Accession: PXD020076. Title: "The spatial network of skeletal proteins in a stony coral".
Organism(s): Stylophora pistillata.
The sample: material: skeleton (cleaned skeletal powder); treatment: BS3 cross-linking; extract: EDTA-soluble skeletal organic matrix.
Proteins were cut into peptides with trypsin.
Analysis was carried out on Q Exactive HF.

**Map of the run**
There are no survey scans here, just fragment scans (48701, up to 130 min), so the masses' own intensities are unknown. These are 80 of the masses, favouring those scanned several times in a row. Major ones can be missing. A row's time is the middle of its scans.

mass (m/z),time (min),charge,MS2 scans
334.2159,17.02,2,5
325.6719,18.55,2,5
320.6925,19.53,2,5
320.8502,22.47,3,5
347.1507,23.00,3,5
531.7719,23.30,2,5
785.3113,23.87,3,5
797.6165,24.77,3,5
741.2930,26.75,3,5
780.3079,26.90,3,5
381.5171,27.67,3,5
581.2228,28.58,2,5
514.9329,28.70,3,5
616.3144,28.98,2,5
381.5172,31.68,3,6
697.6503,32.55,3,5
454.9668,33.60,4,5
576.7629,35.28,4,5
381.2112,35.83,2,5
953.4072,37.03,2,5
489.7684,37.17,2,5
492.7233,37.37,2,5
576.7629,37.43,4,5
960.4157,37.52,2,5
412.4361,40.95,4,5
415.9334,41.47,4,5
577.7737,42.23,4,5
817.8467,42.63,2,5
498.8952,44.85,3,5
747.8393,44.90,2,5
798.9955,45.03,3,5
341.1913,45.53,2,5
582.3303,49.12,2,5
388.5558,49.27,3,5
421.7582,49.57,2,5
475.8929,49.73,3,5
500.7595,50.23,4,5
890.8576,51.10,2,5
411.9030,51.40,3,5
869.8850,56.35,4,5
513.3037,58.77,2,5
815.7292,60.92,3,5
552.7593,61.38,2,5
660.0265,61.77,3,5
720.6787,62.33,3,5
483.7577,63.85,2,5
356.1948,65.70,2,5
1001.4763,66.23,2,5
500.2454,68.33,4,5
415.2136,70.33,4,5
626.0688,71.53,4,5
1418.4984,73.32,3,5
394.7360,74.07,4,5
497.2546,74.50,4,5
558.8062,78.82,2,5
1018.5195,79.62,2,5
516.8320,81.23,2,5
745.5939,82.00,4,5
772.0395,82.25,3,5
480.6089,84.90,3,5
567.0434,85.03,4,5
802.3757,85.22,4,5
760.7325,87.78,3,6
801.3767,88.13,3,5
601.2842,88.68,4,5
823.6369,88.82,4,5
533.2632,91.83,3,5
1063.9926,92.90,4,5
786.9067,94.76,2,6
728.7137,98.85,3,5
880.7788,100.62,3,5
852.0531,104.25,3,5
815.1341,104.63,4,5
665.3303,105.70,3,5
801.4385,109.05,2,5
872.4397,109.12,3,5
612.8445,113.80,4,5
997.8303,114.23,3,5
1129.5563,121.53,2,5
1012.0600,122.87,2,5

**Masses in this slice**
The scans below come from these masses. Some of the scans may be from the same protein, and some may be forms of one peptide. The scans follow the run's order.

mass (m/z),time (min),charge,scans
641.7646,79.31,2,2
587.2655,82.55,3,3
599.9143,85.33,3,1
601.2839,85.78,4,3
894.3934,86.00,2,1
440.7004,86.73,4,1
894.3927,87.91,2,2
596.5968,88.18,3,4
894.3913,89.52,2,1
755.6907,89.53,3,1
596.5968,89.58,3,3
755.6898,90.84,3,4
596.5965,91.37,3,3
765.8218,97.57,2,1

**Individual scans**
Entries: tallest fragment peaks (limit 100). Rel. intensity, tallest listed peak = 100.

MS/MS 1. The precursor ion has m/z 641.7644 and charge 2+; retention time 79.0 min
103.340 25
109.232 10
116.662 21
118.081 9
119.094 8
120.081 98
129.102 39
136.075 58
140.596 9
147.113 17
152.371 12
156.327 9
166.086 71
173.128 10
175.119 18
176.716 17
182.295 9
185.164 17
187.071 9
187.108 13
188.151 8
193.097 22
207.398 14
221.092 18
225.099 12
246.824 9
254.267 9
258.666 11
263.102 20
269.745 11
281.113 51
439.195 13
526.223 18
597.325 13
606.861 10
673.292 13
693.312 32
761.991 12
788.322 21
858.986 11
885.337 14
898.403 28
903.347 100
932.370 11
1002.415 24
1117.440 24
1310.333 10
Peptide call: HSVDSFDDVDF
Reliability: confident, 99%
Runners-up: none in contention
Source protein: Uncharacterized protein (AWC38_SpisGene4534, A0A2B4SQ90)
Assignments: b8 = 903.347 | imm F = 120.081 | y1 = 166.086 | y2 = 281.113 | b10 = 1117.440 | b9 = 1002.415 | b7 = 788.322 | y2-H2O = 263.102 | b5 = 526.223 | b8-H2O = 885.337 | b6 = 673.292 | int(SV) = 187.108 | b4 = 439.195 | b2 = 225.099

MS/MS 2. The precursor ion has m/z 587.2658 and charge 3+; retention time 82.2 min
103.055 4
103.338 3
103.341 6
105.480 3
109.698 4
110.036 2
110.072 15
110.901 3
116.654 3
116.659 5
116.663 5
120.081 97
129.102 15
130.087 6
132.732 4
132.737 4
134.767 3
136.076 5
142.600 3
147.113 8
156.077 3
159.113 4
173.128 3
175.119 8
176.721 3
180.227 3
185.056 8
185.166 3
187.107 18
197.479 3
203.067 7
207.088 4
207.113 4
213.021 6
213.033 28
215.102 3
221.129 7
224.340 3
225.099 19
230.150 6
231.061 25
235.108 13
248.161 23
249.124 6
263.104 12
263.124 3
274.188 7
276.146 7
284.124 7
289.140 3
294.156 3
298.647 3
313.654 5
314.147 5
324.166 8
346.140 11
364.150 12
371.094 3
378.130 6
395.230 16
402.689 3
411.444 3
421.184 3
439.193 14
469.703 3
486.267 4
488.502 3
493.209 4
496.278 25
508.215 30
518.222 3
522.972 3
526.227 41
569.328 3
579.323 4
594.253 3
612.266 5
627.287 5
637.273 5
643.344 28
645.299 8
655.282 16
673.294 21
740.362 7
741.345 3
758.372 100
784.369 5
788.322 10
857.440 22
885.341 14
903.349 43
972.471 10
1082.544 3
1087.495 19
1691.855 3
Relative to scan 1, the neutral mass is about 477.26 Da heavier. Shared peaks include that scan's b2, b4, b5, b6, b7 and b8. Shifted by that mass: that scan's y1 to 643.344 (y5 here), y2 to 758.372 (y6 here).
Peptide call: HSVDSFDDVDFTFTK
Reliability: confident, 99%
Runners-up: none in contention
Source protein: Uncharacterized protein (AWC38_SpisGene4534, A0A2B4SQ90)
Assignments: y6 = 758.372 | imm F = 120.081 | b8 = 903.349 | b5 = 526.227 | b5-H2O = 508.215 | y5 = 643.344 | y4 = 496.278 | int(DD) = 231.061 | y2 = 248.161 | y7 = 857.440 | b6 = 673.294 | y9 = 1087.495 | b2 = 225.099 | int(SV) = 187.107 | y3 = 395.230 | b6-H2O = 655.282 | y1-H2O = 129.102 | imm H = 110.072 | b8-H2O = 885.341 | b4 = 439.193 | int(SF) = 235.108 | int(FD) = 263.104 | int(DFT) = 364.150 | int(DFT-H2O) = 346.140 | y8 = 972.471 | b7 = 788.322 | b3 = 324.166 | a6 = 645.299 | int(DS-H2O) = 185.056 | y1 = 147.113 | y6-H2O = 740.362 | int(DS) = 203.067 | int(FT-CO) = 221.129 | y1-NH3 = 130.087 | int(FDD) = 378.130 | int(FT) = 249.124 | y2-H2O = 230.150 | int(SF-CO) = 207.113 | int(SV-CO) = 159.113 | b2-H2O = 207.088 | b4-H2O = 421.184 | y6-NH3 = 741.345 | int(VD) = 215.102

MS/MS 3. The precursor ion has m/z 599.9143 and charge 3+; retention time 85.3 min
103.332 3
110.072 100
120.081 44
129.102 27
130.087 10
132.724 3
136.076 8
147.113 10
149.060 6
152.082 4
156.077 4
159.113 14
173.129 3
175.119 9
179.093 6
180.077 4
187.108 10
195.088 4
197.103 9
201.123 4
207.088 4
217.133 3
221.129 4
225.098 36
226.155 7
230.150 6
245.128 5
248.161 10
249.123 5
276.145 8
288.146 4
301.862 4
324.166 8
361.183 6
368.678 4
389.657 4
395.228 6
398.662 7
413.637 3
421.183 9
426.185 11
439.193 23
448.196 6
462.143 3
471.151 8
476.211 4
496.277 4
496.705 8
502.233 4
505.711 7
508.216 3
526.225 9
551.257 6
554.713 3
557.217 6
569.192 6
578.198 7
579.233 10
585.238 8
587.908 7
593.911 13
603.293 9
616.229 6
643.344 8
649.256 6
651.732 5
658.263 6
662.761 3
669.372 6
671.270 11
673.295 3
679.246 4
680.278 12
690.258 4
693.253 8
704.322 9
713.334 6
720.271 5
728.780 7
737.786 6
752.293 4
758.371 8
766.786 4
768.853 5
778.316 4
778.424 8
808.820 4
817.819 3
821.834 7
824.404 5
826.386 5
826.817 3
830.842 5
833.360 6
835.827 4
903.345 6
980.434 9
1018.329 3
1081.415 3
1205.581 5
Relative to scan 2, the neutral mass is about 37.95 Da heavier. Recurring here: that scan's b5, b6, b8, y1, y2, y3, y4 and y5.
Peptide call: HSVDSFDDVDFTFTK + a calcium ion in place of two protons (+37.947 Da) (site open)
Reliability: probable, 90%
Runners-up: none in contention
Source protein: Uncharacterized protein (AWC38_SpisGene4534, A0A2B4SQ90)
Assignments: imm H = 110.072 | imm F = 120.081 | b2 = 225.098 | y1-H2O = 129.102 | b4 = 439.193 | int(SV-CO) = 159.113 | p-H2O+++ = 593.911 | y11++ = 680.278 | y11-H2O++ = 671.270 | y2 = 248.161 | y1 = 147.113 | int(SV) = 187.108 | y1-NH3 = 130.087 | b5 = 526.225 | a2 = 197.103 | b4-H2O = 421.183 | y8-H2O++ = 496.705 | y5 = 643.344 | b3 = 324.166 | b12-H2O++ = 693.253 | b10++ = 578.198 | y12-H2O++ = 728.780 | y14-H2O++ = 821.834 | y8++ = 505.711 | y6++ = 398.662 | y3 = 395.228 | y7++ = 448.196 | y12++ = 737.786 | y2-H2O = 230.150 | b8 = 903.345 | b10-H2O++ = 569.192 | int(FT) = 249.123 | y14++ = 830.842 | b11++ = 651.732 | y6-H2O++ = 389.657 | y6-H2O = 778.316 | b13-H2O++ = 766.786 | y4 = 496.277 | b2-H2O = 207.088 | int(FT-CO) = 221.129 | b5-H2O = 508.216 | b6 = 673.295 | y9-NH3++ = 554.713

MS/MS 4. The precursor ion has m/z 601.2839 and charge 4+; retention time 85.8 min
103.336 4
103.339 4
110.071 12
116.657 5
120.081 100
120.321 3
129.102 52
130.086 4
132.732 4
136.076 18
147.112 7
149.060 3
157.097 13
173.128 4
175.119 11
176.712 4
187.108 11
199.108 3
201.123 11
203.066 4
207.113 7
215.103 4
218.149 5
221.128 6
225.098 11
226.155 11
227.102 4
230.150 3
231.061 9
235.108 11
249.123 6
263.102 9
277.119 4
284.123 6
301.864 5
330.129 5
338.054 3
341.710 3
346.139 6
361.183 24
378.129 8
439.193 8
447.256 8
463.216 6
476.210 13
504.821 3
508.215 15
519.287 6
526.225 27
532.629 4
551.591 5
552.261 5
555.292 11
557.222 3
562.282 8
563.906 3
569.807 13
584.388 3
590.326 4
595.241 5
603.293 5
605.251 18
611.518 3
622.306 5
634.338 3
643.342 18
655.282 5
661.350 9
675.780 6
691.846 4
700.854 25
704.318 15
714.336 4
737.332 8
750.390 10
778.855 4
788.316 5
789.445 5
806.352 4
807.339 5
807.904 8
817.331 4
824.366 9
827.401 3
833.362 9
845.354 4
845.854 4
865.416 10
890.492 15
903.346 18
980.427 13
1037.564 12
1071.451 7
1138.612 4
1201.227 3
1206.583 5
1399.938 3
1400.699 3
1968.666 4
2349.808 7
Compared with scan 2, the neutral mass is about 642.33 Da heavier. Recurring here: scan 2's b2, b4, b5, b7, b8 and y1. Shifted by that mass: that scan's y2 to 890.492 (y8 here), y3 to 1037.564 (y9 here), y4 to 1138.612 (y10 here), y6 to 1400.699 (y12 here).
Peptide call: HSVDSFDDVDFTFTKVDTQAK
Reliability: confident, 99%
Runners-up: none in contention
Source protein: Uncharacterized protein (AWC38_SpisGene4534, A0A2B4SQ90)
Assignments: imm F = 120.081 | y1-H2O = 129.102 | b5 = 526.225 | y12++ = 700.854 | y11++ = 643.342 | b8 = 903.346 | y8 = 890.492 | b5-H2O = 508.215 | y10++ = 569.807 | y9 = 1037.564 | imm H = 110.071 | y2-NH3 = 201.123 | b2 = 225.098 | int(SF) = 235.108 | int(SV) = 187.108 | y15++ = 865.416 | y13++ = 750.390 | int(DD) = 231.061 | y6 = 661.350 | int(FD) = 263.102 | b4 = 439.193 | int(FDD) = 378.129 | y14++ = 807.904 | y5 = 562.282 | y4 = 447.256 | y1 = 147.112 | int(SF-CO) = 207.113 | int(FT-CO) = 221.128 | y9++ = 519.287 | int(FT) = 249.123 | int(VDFT) = 463.216 | y7 = 789.445 | int(DDV) = 330.129 | y2 = 218.149 | b6-H2O = 655.282 | b7 = 788.316 | b14++ = 807.339 | y10 = 1138.612 | y1-NH3 = 130.086 | int(VD) = 215.103 | int(DS) = 203.066 | y12-H2O++ = 691.846 | y11-H2O++ = 634.338 | y12 = 1400.699 | int(TK) = 230.150

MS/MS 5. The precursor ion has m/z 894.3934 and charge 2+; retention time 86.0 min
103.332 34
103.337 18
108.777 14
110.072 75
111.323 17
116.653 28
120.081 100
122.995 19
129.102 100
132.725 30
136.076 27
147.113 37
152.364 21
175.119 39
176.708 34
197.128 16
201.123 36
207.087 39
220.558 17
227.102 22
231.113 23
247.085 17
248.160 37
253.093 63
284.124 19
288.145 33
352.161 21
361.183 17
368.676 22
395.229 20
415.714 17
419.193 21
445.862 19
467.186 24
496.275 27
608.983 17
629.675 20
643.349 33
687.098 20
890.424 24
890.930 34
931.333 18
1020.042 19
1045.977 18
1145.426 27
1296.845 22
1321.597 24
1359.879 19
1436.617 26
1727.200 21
Compared with scan 2, the neutral mass is about 28.00 Da heavier. The peaks in common include scan 2's y1, y2, y3, y4 and y5. Moved by the same mass: that scan's b2 to 253.093, b3 to 352.161, b4 to 467.186, b8 to 931.333.
Peptide call: HS[+27.9949]VDSFDDVDFTFTK
Reliability: likely, 75%
Runners-up: [+27.9949]-HSVDSFDDVDFTFTK (unlikely, 15%)
Localization is not certain.
Source protein: Uncharacterized protein (AWC38_SpisGene4534, A0A2B4SQ90)
Assignments (top candidate): imm F = 120.081 | y1-H2O = 129.102 | imm H = 110.072 | b2 = 253.093 | y2 = 248.160 | y1 = 147.113 | y5 = 643.349 | y4 = 496.275 | b10 = 1145.426 | y12 = 1436.617 | b4 = 467.186 | y11 = 1321.597 | b3 = 352.161 | y3 = 395.229 | b8 = 931.333

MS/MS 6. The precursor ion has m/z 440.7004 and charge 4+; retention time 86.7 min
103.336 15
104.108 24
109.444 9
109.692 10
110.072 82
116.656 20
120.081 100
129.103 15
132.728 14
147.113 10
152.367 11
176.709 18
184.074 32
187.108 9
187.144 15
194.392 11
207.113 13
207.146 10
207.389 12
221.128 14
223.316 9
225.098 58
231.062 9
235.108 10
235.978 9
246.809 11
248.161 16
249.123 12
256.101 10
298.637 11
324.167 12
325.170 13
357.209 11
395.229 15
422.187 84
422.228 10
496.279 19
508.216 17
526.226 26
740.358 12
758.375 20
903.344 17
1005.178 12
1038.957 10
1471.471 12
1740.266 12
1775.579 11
The same neutral mass as scan 2, in a different charge state, but 5 min later. The peaks in common include scan 2's b3, b5, b8, y1, y2, y3, y4 and y6.
Peptide call: HSVDSFDDVDFTFTK
Reliability: confident, 99%
Runners-up: none in contention
Source protein: Uncharacterized protein (AWC38_SpisGene4534, A0A2B4SQ90)
Assignments: imm F = 120.081 | imm H = 110.072 | b2 = 225.098 | b5 = 526.226 | y6 = 758.375 | y4 = 496.279 | b8 = 903.344 | b5-H2O = 508.216 | y2 = 248.161 | y3 = 395.229 | y1-H2O = 129.103 | int(FT-CO) = 221.128 | int(SF-CO) = 207.113 | y6-H2O = 740.358 | b3 = 324.167 | int(FT) = 249.123 | int(SF) = 235.108 | y1 = 147.113 | int(SV) = 187.108 | int(DD) = 231.062

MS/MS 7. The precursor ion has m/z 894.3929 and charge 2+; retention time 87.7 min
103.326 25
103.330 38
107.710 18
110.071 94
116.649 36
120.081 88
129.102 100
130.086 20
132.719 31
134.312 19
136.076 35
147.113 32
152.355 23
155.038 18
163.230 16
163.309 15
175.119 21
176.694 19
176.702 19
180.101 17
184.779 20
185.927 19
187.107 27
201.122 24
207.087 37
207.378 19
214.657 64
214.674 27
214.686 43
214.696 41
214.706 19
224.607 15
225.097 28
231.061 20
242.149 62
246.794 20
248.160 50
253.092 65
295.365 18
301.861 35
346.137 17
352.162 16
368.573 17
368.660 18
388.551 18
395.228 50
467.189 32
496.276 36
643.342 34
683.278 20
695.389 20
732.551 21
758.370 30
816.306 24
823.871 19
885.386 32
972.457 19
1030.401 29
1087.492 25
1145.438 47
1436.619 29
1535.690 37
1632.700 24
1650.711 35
Relative to scan 2, this peptide measures about 28.00 Da heavier. The peaks in common include that scan's y1, y2, y3, y4, y5, y6, y8 and y9. Shifted by that mass: scan 2's b2 to 253.092, b3 to 352.162, b4 to 467.189, b7 to 816.306.
Peptide call: HS[+27.9949]VDSFDDVDFTFTK
Reliability: probable, 85%
Runners-up: none in contention
Source protein: Uncharacterized protein (AWC38_SpisGene4534, A0A2B4SQ90)
Assignments: y1-H2O = 129.102 | imm H = 110.071 | imm F = 120.081 | b2 = 253.092 | y3 = 395.228 | y2 = 248.160 | b10 = 1145.438 | y13 = 1535.690 | y4 = 496.276 | y14 = 1650.711 | y5 = 643.342 | p-H2O++ = 885.386 | y1 = 147.113 | b4 = 467.189 | y6 = 758.370 | y12 = 1436.619 | b9 = 1030.401 | a2 = 225.097 | y9 = 1087.492 | y14-H2O = 1632.700 | b7 = 816.306 | int(DD) = 231.061 | y1-NH3 = 130.086 | b6-H2O = 683.278 | y8 = 972.457 | b3 = 352.162

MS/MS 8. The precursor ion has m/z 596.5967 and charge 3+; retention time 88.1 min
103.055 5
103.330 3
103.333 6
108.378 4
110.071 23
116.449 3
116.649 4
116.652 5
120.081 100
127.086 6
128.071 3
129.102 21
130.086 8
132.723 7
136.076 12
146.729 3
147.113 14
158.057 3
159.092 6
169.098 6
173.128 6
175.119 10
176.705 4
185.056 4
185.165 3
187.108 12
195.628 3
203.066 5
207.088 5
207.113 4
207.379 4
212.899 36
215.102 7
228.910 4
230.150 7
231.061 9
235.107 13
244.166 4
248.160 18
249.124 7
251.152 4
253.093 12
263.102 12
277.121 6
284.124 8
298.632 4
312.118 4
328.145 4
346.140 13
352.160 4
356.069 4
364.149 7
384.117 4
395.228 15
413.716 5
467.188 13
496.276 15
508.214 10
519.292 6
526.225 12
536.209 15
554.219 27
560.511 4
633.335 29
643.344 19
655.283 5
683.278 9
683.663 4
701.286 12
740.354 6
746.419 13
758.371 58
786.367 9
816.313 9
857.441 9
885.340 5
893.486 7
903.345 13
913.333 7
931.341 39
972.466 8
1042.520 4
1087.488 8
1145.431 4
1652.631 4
Same neutral mass as scan 7, at another charge and at about the same time. The peaks in common include that scan's y1, y2, y3, y4, y5, y6, y8 and y9.
Peptide call: HS[+27.9949]VDSFDDVDFTFTK
Reliability: possible, 55%
Runners-up: [+27.9949]-HSVDSFDDVDFTFTK (unlikely, 30%)
Localization is not certain.
Source protein: Uncharacterized protein (AWC38_SpisGene4534, A0A2B4SQ90)
Assignments (top candidate): imm F = 120.081 | y6 = 758.371 | b8 = 931.341 | b5 = 554.219 | imm H = 110.071 | y1-H2O = 129.102 | y5 = 643.344 | y2 = 248.160 | b5-H2O = 536.209 | y3 = 395.228 | y4 = 496.276 | y1 = 147.113 | a8 = 903.345 | b4 = 467.188 | int(SF) = 235.107 | int(DFT-H2O) = 346.140 | a5 = 526.225 | int(S[+27.9949]V-CO) = 187.108 | b2 = 253.093 | int(FD) = 263.102 | b6 = 701.286 | y7 = 857.441 | b6-H2O = 683.278 | int(DD) = 231.061 | b7 = 816.313 | y8 = 972.466 | y9 = 1087.488 | y1-NH3 = 130.086 | y2-H2O = 230.150 | int(DFT) = 364.149 | int(S[+27.9949]V) = 215.102 | b8-H2O = 913.333 | int(FT) = 249.124 | y6-H2O = 740.354 | int(DS) = 203.066 | b3 = 352.160 | b10 = 1145.431 | int(SF-CO) = 207.113 | int(DS-H2O) = 185.056

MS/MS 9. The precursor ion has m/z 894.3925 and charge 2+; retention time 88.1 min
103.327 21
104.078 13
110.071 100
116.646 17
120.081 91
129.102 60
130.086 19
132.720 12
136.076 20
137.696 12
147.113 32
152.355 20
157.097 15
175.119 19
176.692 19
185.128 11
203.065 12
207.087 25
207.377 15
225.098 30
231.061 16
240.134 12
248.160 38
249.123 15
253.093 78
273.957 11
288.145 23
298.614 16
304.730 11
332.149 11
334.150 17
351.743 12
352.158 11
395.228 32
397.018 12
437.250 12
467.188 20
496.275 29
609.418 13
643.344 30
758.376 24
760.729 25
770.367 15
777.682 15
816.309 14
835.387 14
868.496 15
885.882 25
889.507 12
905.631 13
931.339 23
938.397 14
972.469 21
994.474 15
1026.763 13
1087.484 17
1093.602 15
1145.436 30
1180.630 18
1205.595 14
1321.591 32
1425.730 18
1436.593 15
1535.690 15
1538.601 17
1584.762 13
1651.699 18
The same precursor as scan 7 and at about the same time. Shared peaks include scan 7's y2, y3, y4, y5, y6, y8, y9 and y13.
Peptide call: HS[+27.9949]VDSFDDVDFTFTK
Reliability: likely, 65%
Runners-up: [+27.9949]-HSVDSFDDVDFTFTK (unlikely, 25%)
Localization is not certain.
Source protein: Uncharacterized protein (AWC38_SpisGene4534, A0A2B4SQ90)
Assignments (top candidate): imm H = 110.071 | imm F = 120.081 | b2 = 253.093 | y1-H2O = 129.102 | y2 = 248.160 | y11 = 1321.591 | y1 = 147.113 | y3 = 395.228 | b10 = 1145.436 | a2 = 225.098 | y5 = 643.344 | y4 = 496.275 | p-NH3++ = 885.882 | y6 = 758.376 | b8 = 931.339 | y8 = 972.469 | b4 = 467.188 | y1-NH3 = 130.086 | y9 = 1087.484 | b3-H2O = 334.150 | int(DD) = 231.061 | y13 = 1535.690 | int(FT) = 249.123 | b7 = 816.309 | int(DS) = 203.065 | b3 = 352.158

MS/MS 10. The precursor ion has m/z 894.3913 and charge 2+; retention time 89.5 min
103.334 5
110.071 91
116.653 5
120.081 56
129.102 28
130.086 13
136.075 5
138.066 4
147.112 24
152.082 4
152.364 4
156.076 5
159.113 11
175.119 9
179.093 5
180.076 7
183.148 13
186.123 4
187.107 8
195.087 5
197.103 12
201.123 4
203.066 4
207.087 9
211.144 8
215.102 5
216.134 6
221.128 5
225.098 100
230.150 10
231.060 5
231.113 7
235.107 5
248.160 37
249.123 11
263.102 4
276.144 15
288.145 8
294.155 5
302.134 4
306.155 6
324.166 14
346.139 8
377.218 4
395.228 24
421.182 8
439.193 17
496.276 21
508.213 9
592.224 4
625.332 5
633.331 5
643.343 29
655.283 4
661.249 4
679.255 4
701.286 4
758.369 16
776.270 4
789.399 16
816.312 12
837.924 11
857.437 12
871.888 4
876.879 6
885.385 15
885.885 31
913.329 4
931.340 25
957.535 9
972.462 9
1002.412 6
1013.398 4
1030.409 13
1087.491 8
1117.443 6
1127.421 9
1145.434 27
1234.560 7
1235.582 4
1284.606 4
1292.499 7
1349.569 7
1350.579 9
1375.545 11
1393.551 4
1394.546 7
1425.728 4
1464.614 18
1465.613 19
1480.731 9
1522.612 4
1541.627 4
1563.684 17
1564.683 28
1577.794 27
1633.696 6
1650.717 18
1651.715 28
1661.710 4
Same precursor as scan 7, but 2 min later. A modification may sit on another residue here, which would move the fragments between the two sites. The peaks in common include scan 7's y2, y3, y4, y5, y6, y8, y9 and y14.
Peptide call: HSVDS[+27.9949]FDDVDFTFTK
Reliability: probable, 85%
Runners-up: none in contention
Source protein: Uncharacterized protein (AWC38_SpisGene4534, A0A2B4SQ90)
Assignments: b2 = 225.098 | imm H = 110.071 | imm F = 120.081 | y2 = 248.160 | y5 = 643.343 | y13 isotope = 1564.683 | y14 isotope = 1651.715 | y1-H2O = 129.102 | b10 = 1145.434 | b8 = 931.340 | y1 = 147.112 | y3 = 395.228 | y4 = 496.276 | y12 isotope = 1465.613 | y12 = 1464.614 | y14 = 1650.717 | b4 = 439.193 | y13 = 1563.684 | y6 = 758.369 | p-H2O++ = 885.385 | b3 = 324.166 | b9 = 1030.409 | y1-NH3 = 130.086 | a2 = 197.103 | b7 = 816.312 | y7 = 857.437 | b12-H2O = 1375.545 | int(FT) = 249.123 | int(SV-CO) = 159.113 | y2-H2O = 230.150 | y8 = 972.462 | b10-H2O = 1127.421 | b2-H2O = 207.087 | y9 = 1087.491 | b4-H2O = 421.182 | int(SV) = 187.107 | b11 = 1292.499 | y10 = 1234.560 | int(FT-H2O) = 231.113 | b3-H2O = 306.155 | a9 = 1002.412 | y14-NH3 = 1633.696 | a10 = 1117.443 | int(S[+27.9949]F-CO) = 235.107 | int(FT-CO) = 221.128 | int(DS[+27.9949]) = 231.060 | y5-H2O = 625.332 | int(VD) = 215.102 | b6 = 701.286 | b13-H2O = 1522.612 | b12 = 1393.551 | int(DS[+27.9949]-CO) = 203.066 | b8-H2O = 913.329 | y3-H2O = 377.218 | int(SVD) = 302.134 | int(S[+27.9949]F) = 263.102

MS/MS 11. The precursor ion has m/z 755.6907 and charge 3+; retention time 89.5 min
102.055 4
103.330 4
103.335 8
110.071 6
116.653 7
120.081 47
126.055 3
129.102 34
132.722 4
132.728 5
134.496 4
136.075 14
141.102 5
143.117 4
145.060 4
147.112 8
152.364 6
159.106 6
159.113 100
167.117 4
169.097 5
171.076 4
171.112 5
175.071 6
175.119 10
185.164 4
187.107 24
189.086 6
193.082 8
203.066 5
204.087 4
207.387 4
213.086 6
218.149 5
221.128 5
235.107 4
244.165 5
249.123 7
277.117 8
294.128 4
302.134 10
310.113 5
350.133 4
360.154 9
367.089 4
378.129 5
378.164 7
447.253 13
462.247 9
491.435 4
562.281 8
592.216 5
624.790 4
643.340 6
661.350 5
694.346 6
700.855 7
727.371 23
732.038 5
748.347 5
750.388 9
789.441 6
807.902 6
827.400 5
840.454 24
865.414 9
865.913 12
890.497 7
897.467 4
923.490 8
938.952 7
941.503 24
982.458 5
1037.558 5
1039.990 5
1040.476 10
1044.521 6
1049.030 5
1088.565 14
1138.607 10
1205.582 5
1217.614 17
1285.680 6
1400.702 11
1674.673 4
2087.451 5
Relative to scan 4, the neutral mass is about 137.06 Da lighter. Shared peaks include that scan's y9, y10, y11++, y12, y12++, y13++, y14++ and y15++. Moved by the same mass: that scan's b4 to 302.134 (b3 here).
Peptide call: SVDSFDDVDFTFTKVDTQAK
Reliability: confident, 99%
Runners-up: none in contention
Source protein: Uncharacterized protein (AWC38_SpisGene4534, A0A2B4SQ90)
Assignments: a2 = 159.113 | imm F = 120.081 | y1-H2O = 129.102 | b2 = 187.107 | y4 = 447.253 | y15++ isotope = 865.913 | y12 = 1400.702 | b3 = 302.134 | y10 = 1138.607 | y15++ = 865.414 | y13++ = 750.388 | y1 = 147.112 | y5 = 562.281 | int(FT) = 249.123 | y8 = 890.497 | y16++ = 938.952 | y12++ = 700.855 | y7 = 789.441 | int(DS-CO) = 175.071 | y11++ = 643.340 | y11 = 1285.680 | y14++ = 807.902 | y6 = 661.350 | int(DS) = 203.066 | y17++ = 982.458 | int(FDD) = 378.129 | y9 = 1037.558 | int(FT-CO) = 221.128 | y2 = 218.149 | b2-H2O = 169.097 | int(DSF) = 350.133 | int(SF) = 235.107

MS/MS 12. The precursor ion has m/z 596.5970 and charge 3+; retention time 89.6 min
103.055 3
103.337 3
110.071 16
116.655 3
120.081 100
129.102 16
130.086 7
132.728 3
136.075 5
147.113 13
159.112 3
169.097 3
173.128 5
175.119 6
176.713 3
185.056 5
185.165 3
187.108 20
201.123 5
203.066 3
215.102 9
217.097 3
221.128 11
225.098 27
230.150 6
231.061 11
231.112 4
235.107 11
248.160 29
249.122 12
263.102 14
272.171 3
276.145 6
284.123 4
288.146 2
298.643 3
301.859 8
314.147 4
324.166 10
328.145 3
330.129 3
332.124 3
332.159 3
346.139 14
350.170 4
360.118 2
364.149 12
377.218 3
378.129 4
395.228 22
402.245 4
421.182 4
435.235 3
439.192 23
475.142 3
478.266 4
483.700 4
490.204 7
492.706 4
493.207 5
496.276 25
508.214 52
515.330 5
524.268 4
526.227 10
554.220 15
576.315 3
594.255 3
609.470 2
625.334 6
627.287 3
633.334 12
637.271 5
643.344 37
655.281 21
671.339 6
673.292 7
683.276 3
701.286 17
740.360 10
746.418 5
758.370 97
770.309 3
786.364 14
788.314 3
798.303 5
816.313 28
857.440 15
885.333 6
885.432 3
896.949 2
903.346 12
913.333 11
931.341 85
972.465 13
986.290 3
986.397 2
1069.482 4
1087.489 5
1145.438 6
The same neutral mass as scan 10, in a different charge state and at about the same time. The peaks in common include that scan's y2, y3, y4, y5, y6, y7, y8 and y9.
Peptide call: HSVDS[+27.9949]FDDVDFTFTK
Reliability: likely, 80%
Runners-up: none in contention
Source protein: Uncharacterized protein (AWC38_SpisGene4534, A0A2B4SQ90), if the peptide is right
Assignments: imm F = 120.081 | y6 = 758.370 | b8 = 931.341 | y5 = 643.344 | y2 = 248.160 | b7 = 816.313 | b2 = 225.098 | y4 = 496.276 | b4 = 439.192 | y3 = 395.228 | int(SV) = 187.108 | b6 = 701.286 | imm H = 110.071 | y1-H2O = 129.102 | y7 = 857.440 | b5 = 554.220 | int(DFT-H2O) = 346.139 | int(S[+27.9949]F) = 263.102 | y1 = 147.113 | y8 = 972.465 | a8 = 903.346 | int(DFT) = 364.149 | int(FT) = 249.122 | int(FT-CO) = 221.128 | int(DS[+27.9949]) = 231.061 | int(S[+27.9949]F-CO) = 235.107 | b8-H2O = 913.333 | y6-H2O = 740.360 | a5 = 526.227 | b3 = 324.166 | int(VD) = 215.102 | a6 = 673.292 | y1-NH3 = 130.086 | y5-H2O = 625.334 | b10 = 1145.438 | y2-H2O = 230.150 | y9 = 1087.489 | b7-H2O = 798.303 | y4-H2O = 478.266 | y9-H2O = 1069.482 | int(DS[+27.9949]F) = 378.129 | int(TFT) = 350.170 | int(FT-H2O) = 231.112 | b4-H2O = 421.182 | y3-H2O = 377.218 | int(TFT-H2O) = 332.159 | a7 = 788.314 | b6-H2O = 683.276 | int(VDS[+27.9949]) = 330.129 | int(SV-H2O) = 169.097 | int(DS[+27.9949]-CO) = 203.066 | int(SV-CO) = 159.112 | int(DS[+27.9949]F-H2O) = 360.118

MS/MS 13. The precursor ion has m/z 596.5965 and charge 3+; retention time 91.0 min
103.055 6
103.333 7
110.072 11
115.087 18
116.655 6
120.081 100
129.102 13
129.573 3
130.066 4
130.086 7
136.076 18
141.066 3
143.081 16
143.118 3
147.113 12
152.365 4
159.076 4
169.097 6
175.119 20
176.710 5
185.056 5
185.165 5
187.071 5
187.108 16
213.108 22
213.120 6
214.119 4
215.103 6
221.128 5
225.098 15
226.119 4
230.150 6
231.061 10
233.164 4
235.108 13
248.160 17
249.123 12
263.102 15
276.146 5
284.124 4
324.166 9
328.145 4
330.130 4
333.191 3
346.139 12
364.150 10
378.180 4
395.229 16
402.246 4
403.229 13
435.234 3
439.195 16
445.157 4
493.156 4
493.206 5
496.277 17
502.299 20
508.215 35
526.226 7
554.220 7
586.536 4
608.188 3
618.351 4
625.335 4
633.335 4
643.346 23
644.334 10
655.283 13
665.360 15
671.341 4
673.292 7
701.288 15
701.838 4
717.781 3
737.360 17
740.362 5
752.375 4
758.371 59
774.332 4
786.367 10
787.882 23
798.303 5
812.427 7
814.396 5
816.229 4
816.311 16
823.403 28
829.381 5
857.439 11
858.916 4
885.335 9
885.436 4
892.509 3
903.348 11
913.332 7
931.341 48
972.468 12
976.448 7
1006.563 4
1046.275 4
Peptide call: HSVDS[+27.9949]FDDVDFTFTK
Reliability: unlikely, 25%
Runners-up: none in contention
Source protein: Uncharacterized protein (AWC38_SpisGene4534, A0A2B4SQ90), if the peptide is right
Assignments: imm F = 120.081 | y6 = 758.371 | b8 = 931.341 | y5 = 643.346 | y4 = 496.277 | y2 = 248.160 | b7 = 816.311 | int(SV) = 187.108 | y3 = 395.229 | b4 = 439.195 | b2 = 225.098 | b6 = 701.288 | int(S[+27.9949]F) = 263.102 | y1-H2O = 129.102 | int(S[+27.9949]F-CO) = 235.108 | int(FT) = 249.123 | y8 = 972.468 | int(DFT-H2O) = 346.139 | y1 = 147.113 | a8 = 903.348 | imm H = 110.072 | y7 = 857.439 | int(DS[+27.9949]) = 231.061 | int(DFT) = 364.150 | b3 = 324.166 | a6 = 673.292 | b5 = 554.220 | a5 = 526.226 | b8-H2O = 913.332 | y1-NH3 = 130.086 | int(VD) = 215.103 | int(SV-H2O) = 169.097 | y2-H2O = 230.150 | y6-H2O = 740.362 | int(FT-CO) = 221.128 | b7-H2O = 798.303 | int(VDS[+27.9949]) = 330.130 | int(DDVD) = 445.157 | y5-H2O = 625.335 | int(DS[+27.9949]FD) = 493.156

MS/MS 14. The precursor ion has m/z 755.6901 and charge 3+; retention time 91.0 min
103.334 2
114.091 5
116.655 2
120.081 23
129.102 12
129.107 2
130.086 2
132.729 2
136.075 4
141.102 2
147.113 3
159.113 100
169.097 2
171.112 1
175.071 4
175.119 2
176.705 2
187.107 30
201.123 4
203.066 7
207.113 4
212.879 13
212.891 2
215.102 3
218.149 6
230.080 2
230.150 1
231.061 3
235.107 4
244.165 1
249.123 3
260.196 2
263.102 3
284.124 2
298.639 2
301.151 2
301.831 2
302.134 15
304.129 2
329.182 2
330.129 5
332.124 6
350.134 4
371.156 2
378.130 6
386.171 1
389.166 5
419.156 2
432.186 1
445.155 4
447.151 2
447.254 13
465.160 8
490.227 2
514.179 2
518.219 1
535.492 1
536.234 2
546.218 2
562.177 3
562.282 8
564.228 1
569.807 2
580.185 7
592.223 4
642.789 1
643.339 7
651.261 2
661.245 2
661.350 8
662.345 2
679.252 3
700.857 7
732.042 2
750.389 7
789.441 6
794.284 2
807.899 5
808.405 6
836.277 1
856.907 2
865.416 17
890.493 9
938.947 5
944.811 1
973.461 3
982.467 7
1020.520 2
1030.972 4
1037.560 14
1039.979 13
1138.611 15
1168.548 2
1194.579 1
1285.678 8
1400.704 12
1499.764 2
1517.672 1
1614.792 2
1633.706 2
The same precursor as scan 11. The peaks in common include scan 11's y11++, y12, y12++, y13++, y14++, y15++, y16++ and y17++.
Peptide call: SVDSFDDVDFTFTKVDTQAK
Reliability: confident, 99%
Runners-up: none in contention
Source protein: Uncharacterized protein (AWC38_SpisGene4534, A0A2B4SQ90)
Assignments: a2 = 159.113 | b2 = 187.107 | imm F = 120.081 | y15++ = 865.416 | y10 = 1138.611 | b3 = 302.134 | y9 = 1037.560 | y18++ = 1039.979 | y4 = 447.254 | y1-H2O = 129.102 | y12 = 1400.704 | y8 = 890.493 | y11 = 1285.678 | y6 = 661.350 | y5 = 562.282 | int(DSFD) = 465.160 | y12++ = 700.857 | y17++ = 982.467 | y13++ = 750.389 | y11++ = 643.339 | int(DS) = 203.066 | y2 = 218.149 | y7 = 789.441 | y14++ isotope = 808.405 | int(FDD) = 378.130 | int(DSF-H2O) = 332.124 | y16++ = 938.947 | b4 = 389.166 | int(DDV) = 330.129 | y14++ = 807.899 | int(SF-CO) = 207.113 | int(SF) = 235.107 | int(DDVD) = 445.155 | y18-H2O++ = 1030.972 | int(DS-CO) = 175.071 | y2-NH3 = 201.123 | int(DSF) = 350.134 | int(VD) = 215.102 | y1 = 147.113 | int(DD) = 231.061 | y17-H2O++ = 973.461 | int(FT) = 249.123 | int(FD) = 263.102 | y1-NH3 = 130.086 | b4-H2O = 371.156 | b6 = 651.261 | y14 = 1614.792 | y15-NH3++ = 856.907 | int(TQA) = 301.151 | y3-NH3 = 329.182 | b3-H2O = 284.124 | b5 = 536.234 | b2-H2O = 169.097 | y13 = 1499.764 | y10++ = 569.807 | b5-H2O = 518.219 | int(TK) = 230.150

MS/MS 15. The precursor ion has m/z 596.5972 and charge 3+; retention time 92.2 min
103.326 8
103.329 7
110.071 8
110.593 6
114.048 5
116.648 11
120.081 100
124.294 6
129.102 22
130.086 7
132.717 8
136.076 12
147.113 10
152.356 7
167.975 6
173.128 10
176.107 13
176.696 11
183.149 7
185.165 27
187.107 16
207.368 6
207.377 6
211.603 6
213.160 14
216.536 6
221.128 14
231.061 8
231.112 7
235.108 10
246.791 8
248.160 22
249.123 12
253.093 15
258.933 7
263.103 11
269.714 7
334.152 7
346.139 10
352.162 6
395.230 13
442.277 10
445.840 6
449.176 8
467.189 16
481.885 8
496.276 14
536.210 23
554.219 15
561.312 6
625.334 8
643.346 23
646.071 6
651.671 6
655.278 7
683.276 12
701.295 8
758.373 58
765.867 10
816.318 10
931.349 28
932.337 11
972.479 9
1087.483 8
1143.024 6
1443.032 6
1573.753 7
Same neutral mass as scan 7, at another charge, but 4 min later. The peaks in common include scan 7's b4, b7, y1, y2, y3, y4, y5 and y6.
Peptide call: HS[+27.9949]VDSFDDVDFTFTK
Reliability: possible, 55%
Runners-up: [+27.9949]-HSVDSFDDVDFTFTK (unlikely, 30%)
Localization is not certain.
Source protein: Uncharacterized protein (AWC38_SpisGene4534, A0A2B4SQ90)
Assignments (top candidate): imm F = 120.081 | y6 = 758.373 | b8 = 931.349 | b5-H2O = 536.210 | y5 = 643.346 | y1-H2O = 129.102 | y2 = 248.160 | b4 = 467.189 | b5 = 554.219 | b2 = 253.093 | int(FT-CO) = 221.128 | y4 = 496.276 | y3 = 395.230 | int(FT) = 249.123 | b6-H2O = 683.276 | int(FD) = 263.103 | y1 = 147.113 | b7 = 816.318 | int(SF) = 235.108 | b4-H2O = 449.176 | int(DD) = 231.061 | y5-H2O = 625.334 | b6 = 701.295 | imm H = 110.071 | y1-NH3 = 130.086 | int(FT-H2O) = 231.112 | b3-H2O = 334.152 | b3 = 352.162

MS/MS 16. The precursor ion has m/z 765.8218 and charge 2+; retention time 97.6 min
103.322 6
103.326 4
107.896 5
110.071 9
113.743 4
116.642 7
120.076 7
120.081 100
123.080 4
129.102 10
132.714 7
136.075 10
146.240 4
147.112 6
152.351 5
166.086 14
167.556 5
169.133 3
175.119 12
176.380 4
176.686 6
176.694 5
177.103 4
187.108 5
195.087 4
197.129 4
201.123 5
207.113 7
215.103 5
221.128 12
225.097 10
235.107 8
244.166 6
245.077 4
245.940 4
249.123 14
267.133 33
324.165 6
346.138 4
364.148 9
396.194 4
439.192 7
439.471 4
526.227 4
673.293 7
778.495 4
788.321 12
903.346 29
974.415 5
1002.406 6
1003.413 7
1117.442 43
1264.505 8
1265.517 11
Compared with scan 6, the neutral mass is about 229.14 Da lighter. Shared peaks include scan 6's b2, b3, b5 and b8. Moved by the same mass: scan 6's y3 to 166.086 (y1 here), y4 to 267.133 (y2 here).
Peptide call: HSVDSFDDVDFTF
Reliability: confident, 99%
Runners-up: none in contention
Source protein: Uncharacterized protein (AWC38_SpisGene4534, A0A2B4SQ90)
Assignments: imm F = 120.081 | b10 = 1117.442 | y2 = 267.133 | b8 = 903.346 | y2-H2O = 249.123 | y1 = 166.086 | b7 = 788.321 | b11 isotope = 1265.517 | b2 = 225.097 | imm H = 110.071 | int(DFT) = 364.148 | b11 = 1264.505 | int(SF) = 235.107 | int(SF-CO) = 207.113 | b4 = 439.192 | b6 = 673.293 | b9 isotope = 1003.413 | b9 = 1002.406 | b3 = 324.165 | int(SV) = 187.108 | int(VD) = 215.103 | a9 = 974.415 | b5 = 526.227 | int(DFT-H2O) = 346.138 | y3-H2O = 396.194

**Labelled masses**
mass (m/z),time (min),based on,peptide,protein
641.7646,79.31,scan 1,HSVDSFDDVDF,Uncharacterized protein (A0A2B4SQ90)
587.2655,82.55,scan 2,HSVDSFDDVDFTFTK,Uncharacterized protein (A0A2B4SQ90)
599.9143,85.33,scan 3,"HSVDSFDDVDFTFTK plus a calcium ion in place of two protons (+37.947 Da), site not determined",Uncharacterized protein (A0A2B4SQ90)
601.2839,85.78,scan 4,HSVDSFDDVDFTFTKVDTQAK,Uncharacterized protein (A0A2B4SQ90)
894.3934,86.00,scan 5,HS[+27.9949]VDSFDDVDFTFTK (site uncertain),Uncharacterized protein (A0A2B4SQ90)
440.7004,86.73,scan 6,HSVDSFDDVDFTFTK,Uncharacterized protein (A0A2B4SQ90)
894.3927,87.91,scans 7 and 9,HS[+27.9949]VDSFDDVDFTFTK,Uncharacterized protein (A0A2B4SQ90)
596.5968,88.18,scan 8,HS[+27.9949]VDSFDDVDFTFTK (site uncertain),Uncharacterized protein (A0A2B4SQ90)
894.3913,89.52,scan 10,HSVDS[+27.9949]FDDVDFTFTK,Uncharacterized protein (A0A2B4SQ90)
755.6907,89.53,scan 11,SVDSFDDVDFTFTKVDTQAK,Uncharacterized protein (A0A2B4SQ90)
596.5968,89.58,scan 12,HSVDS[+27.9949]FDDVDFTFTK (uncertain),"Uncharacterized protein (A0A2B4SQ90), if the peptide is right"
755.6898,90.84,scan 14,SVDSFDDVDFTFTKVDTQAK,Uncharacterized protein (A0A2B4SQ90)
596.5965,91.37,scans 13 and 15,HS[+27.9949]VDSFDDVDFTFTK (site uncertain),Uncharacterized protein (A0A2B4SQ90)
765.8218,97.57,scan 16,HSVDSFDDVDFTF,Uncharacterized protein (A0A2B4SQ90)

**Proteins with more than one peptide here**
- Scans 1, 2, 3, 4, 5, 6, 7, 8, 9, 10, 11, 14, 15 and 16: 5 peptides of Uncharacterized protein (AWC38_SpisGene4534, A0A2B4SQ90). These scans cover residues 122-142 of its 363 residues. Scans 12 and 13 may belong here too.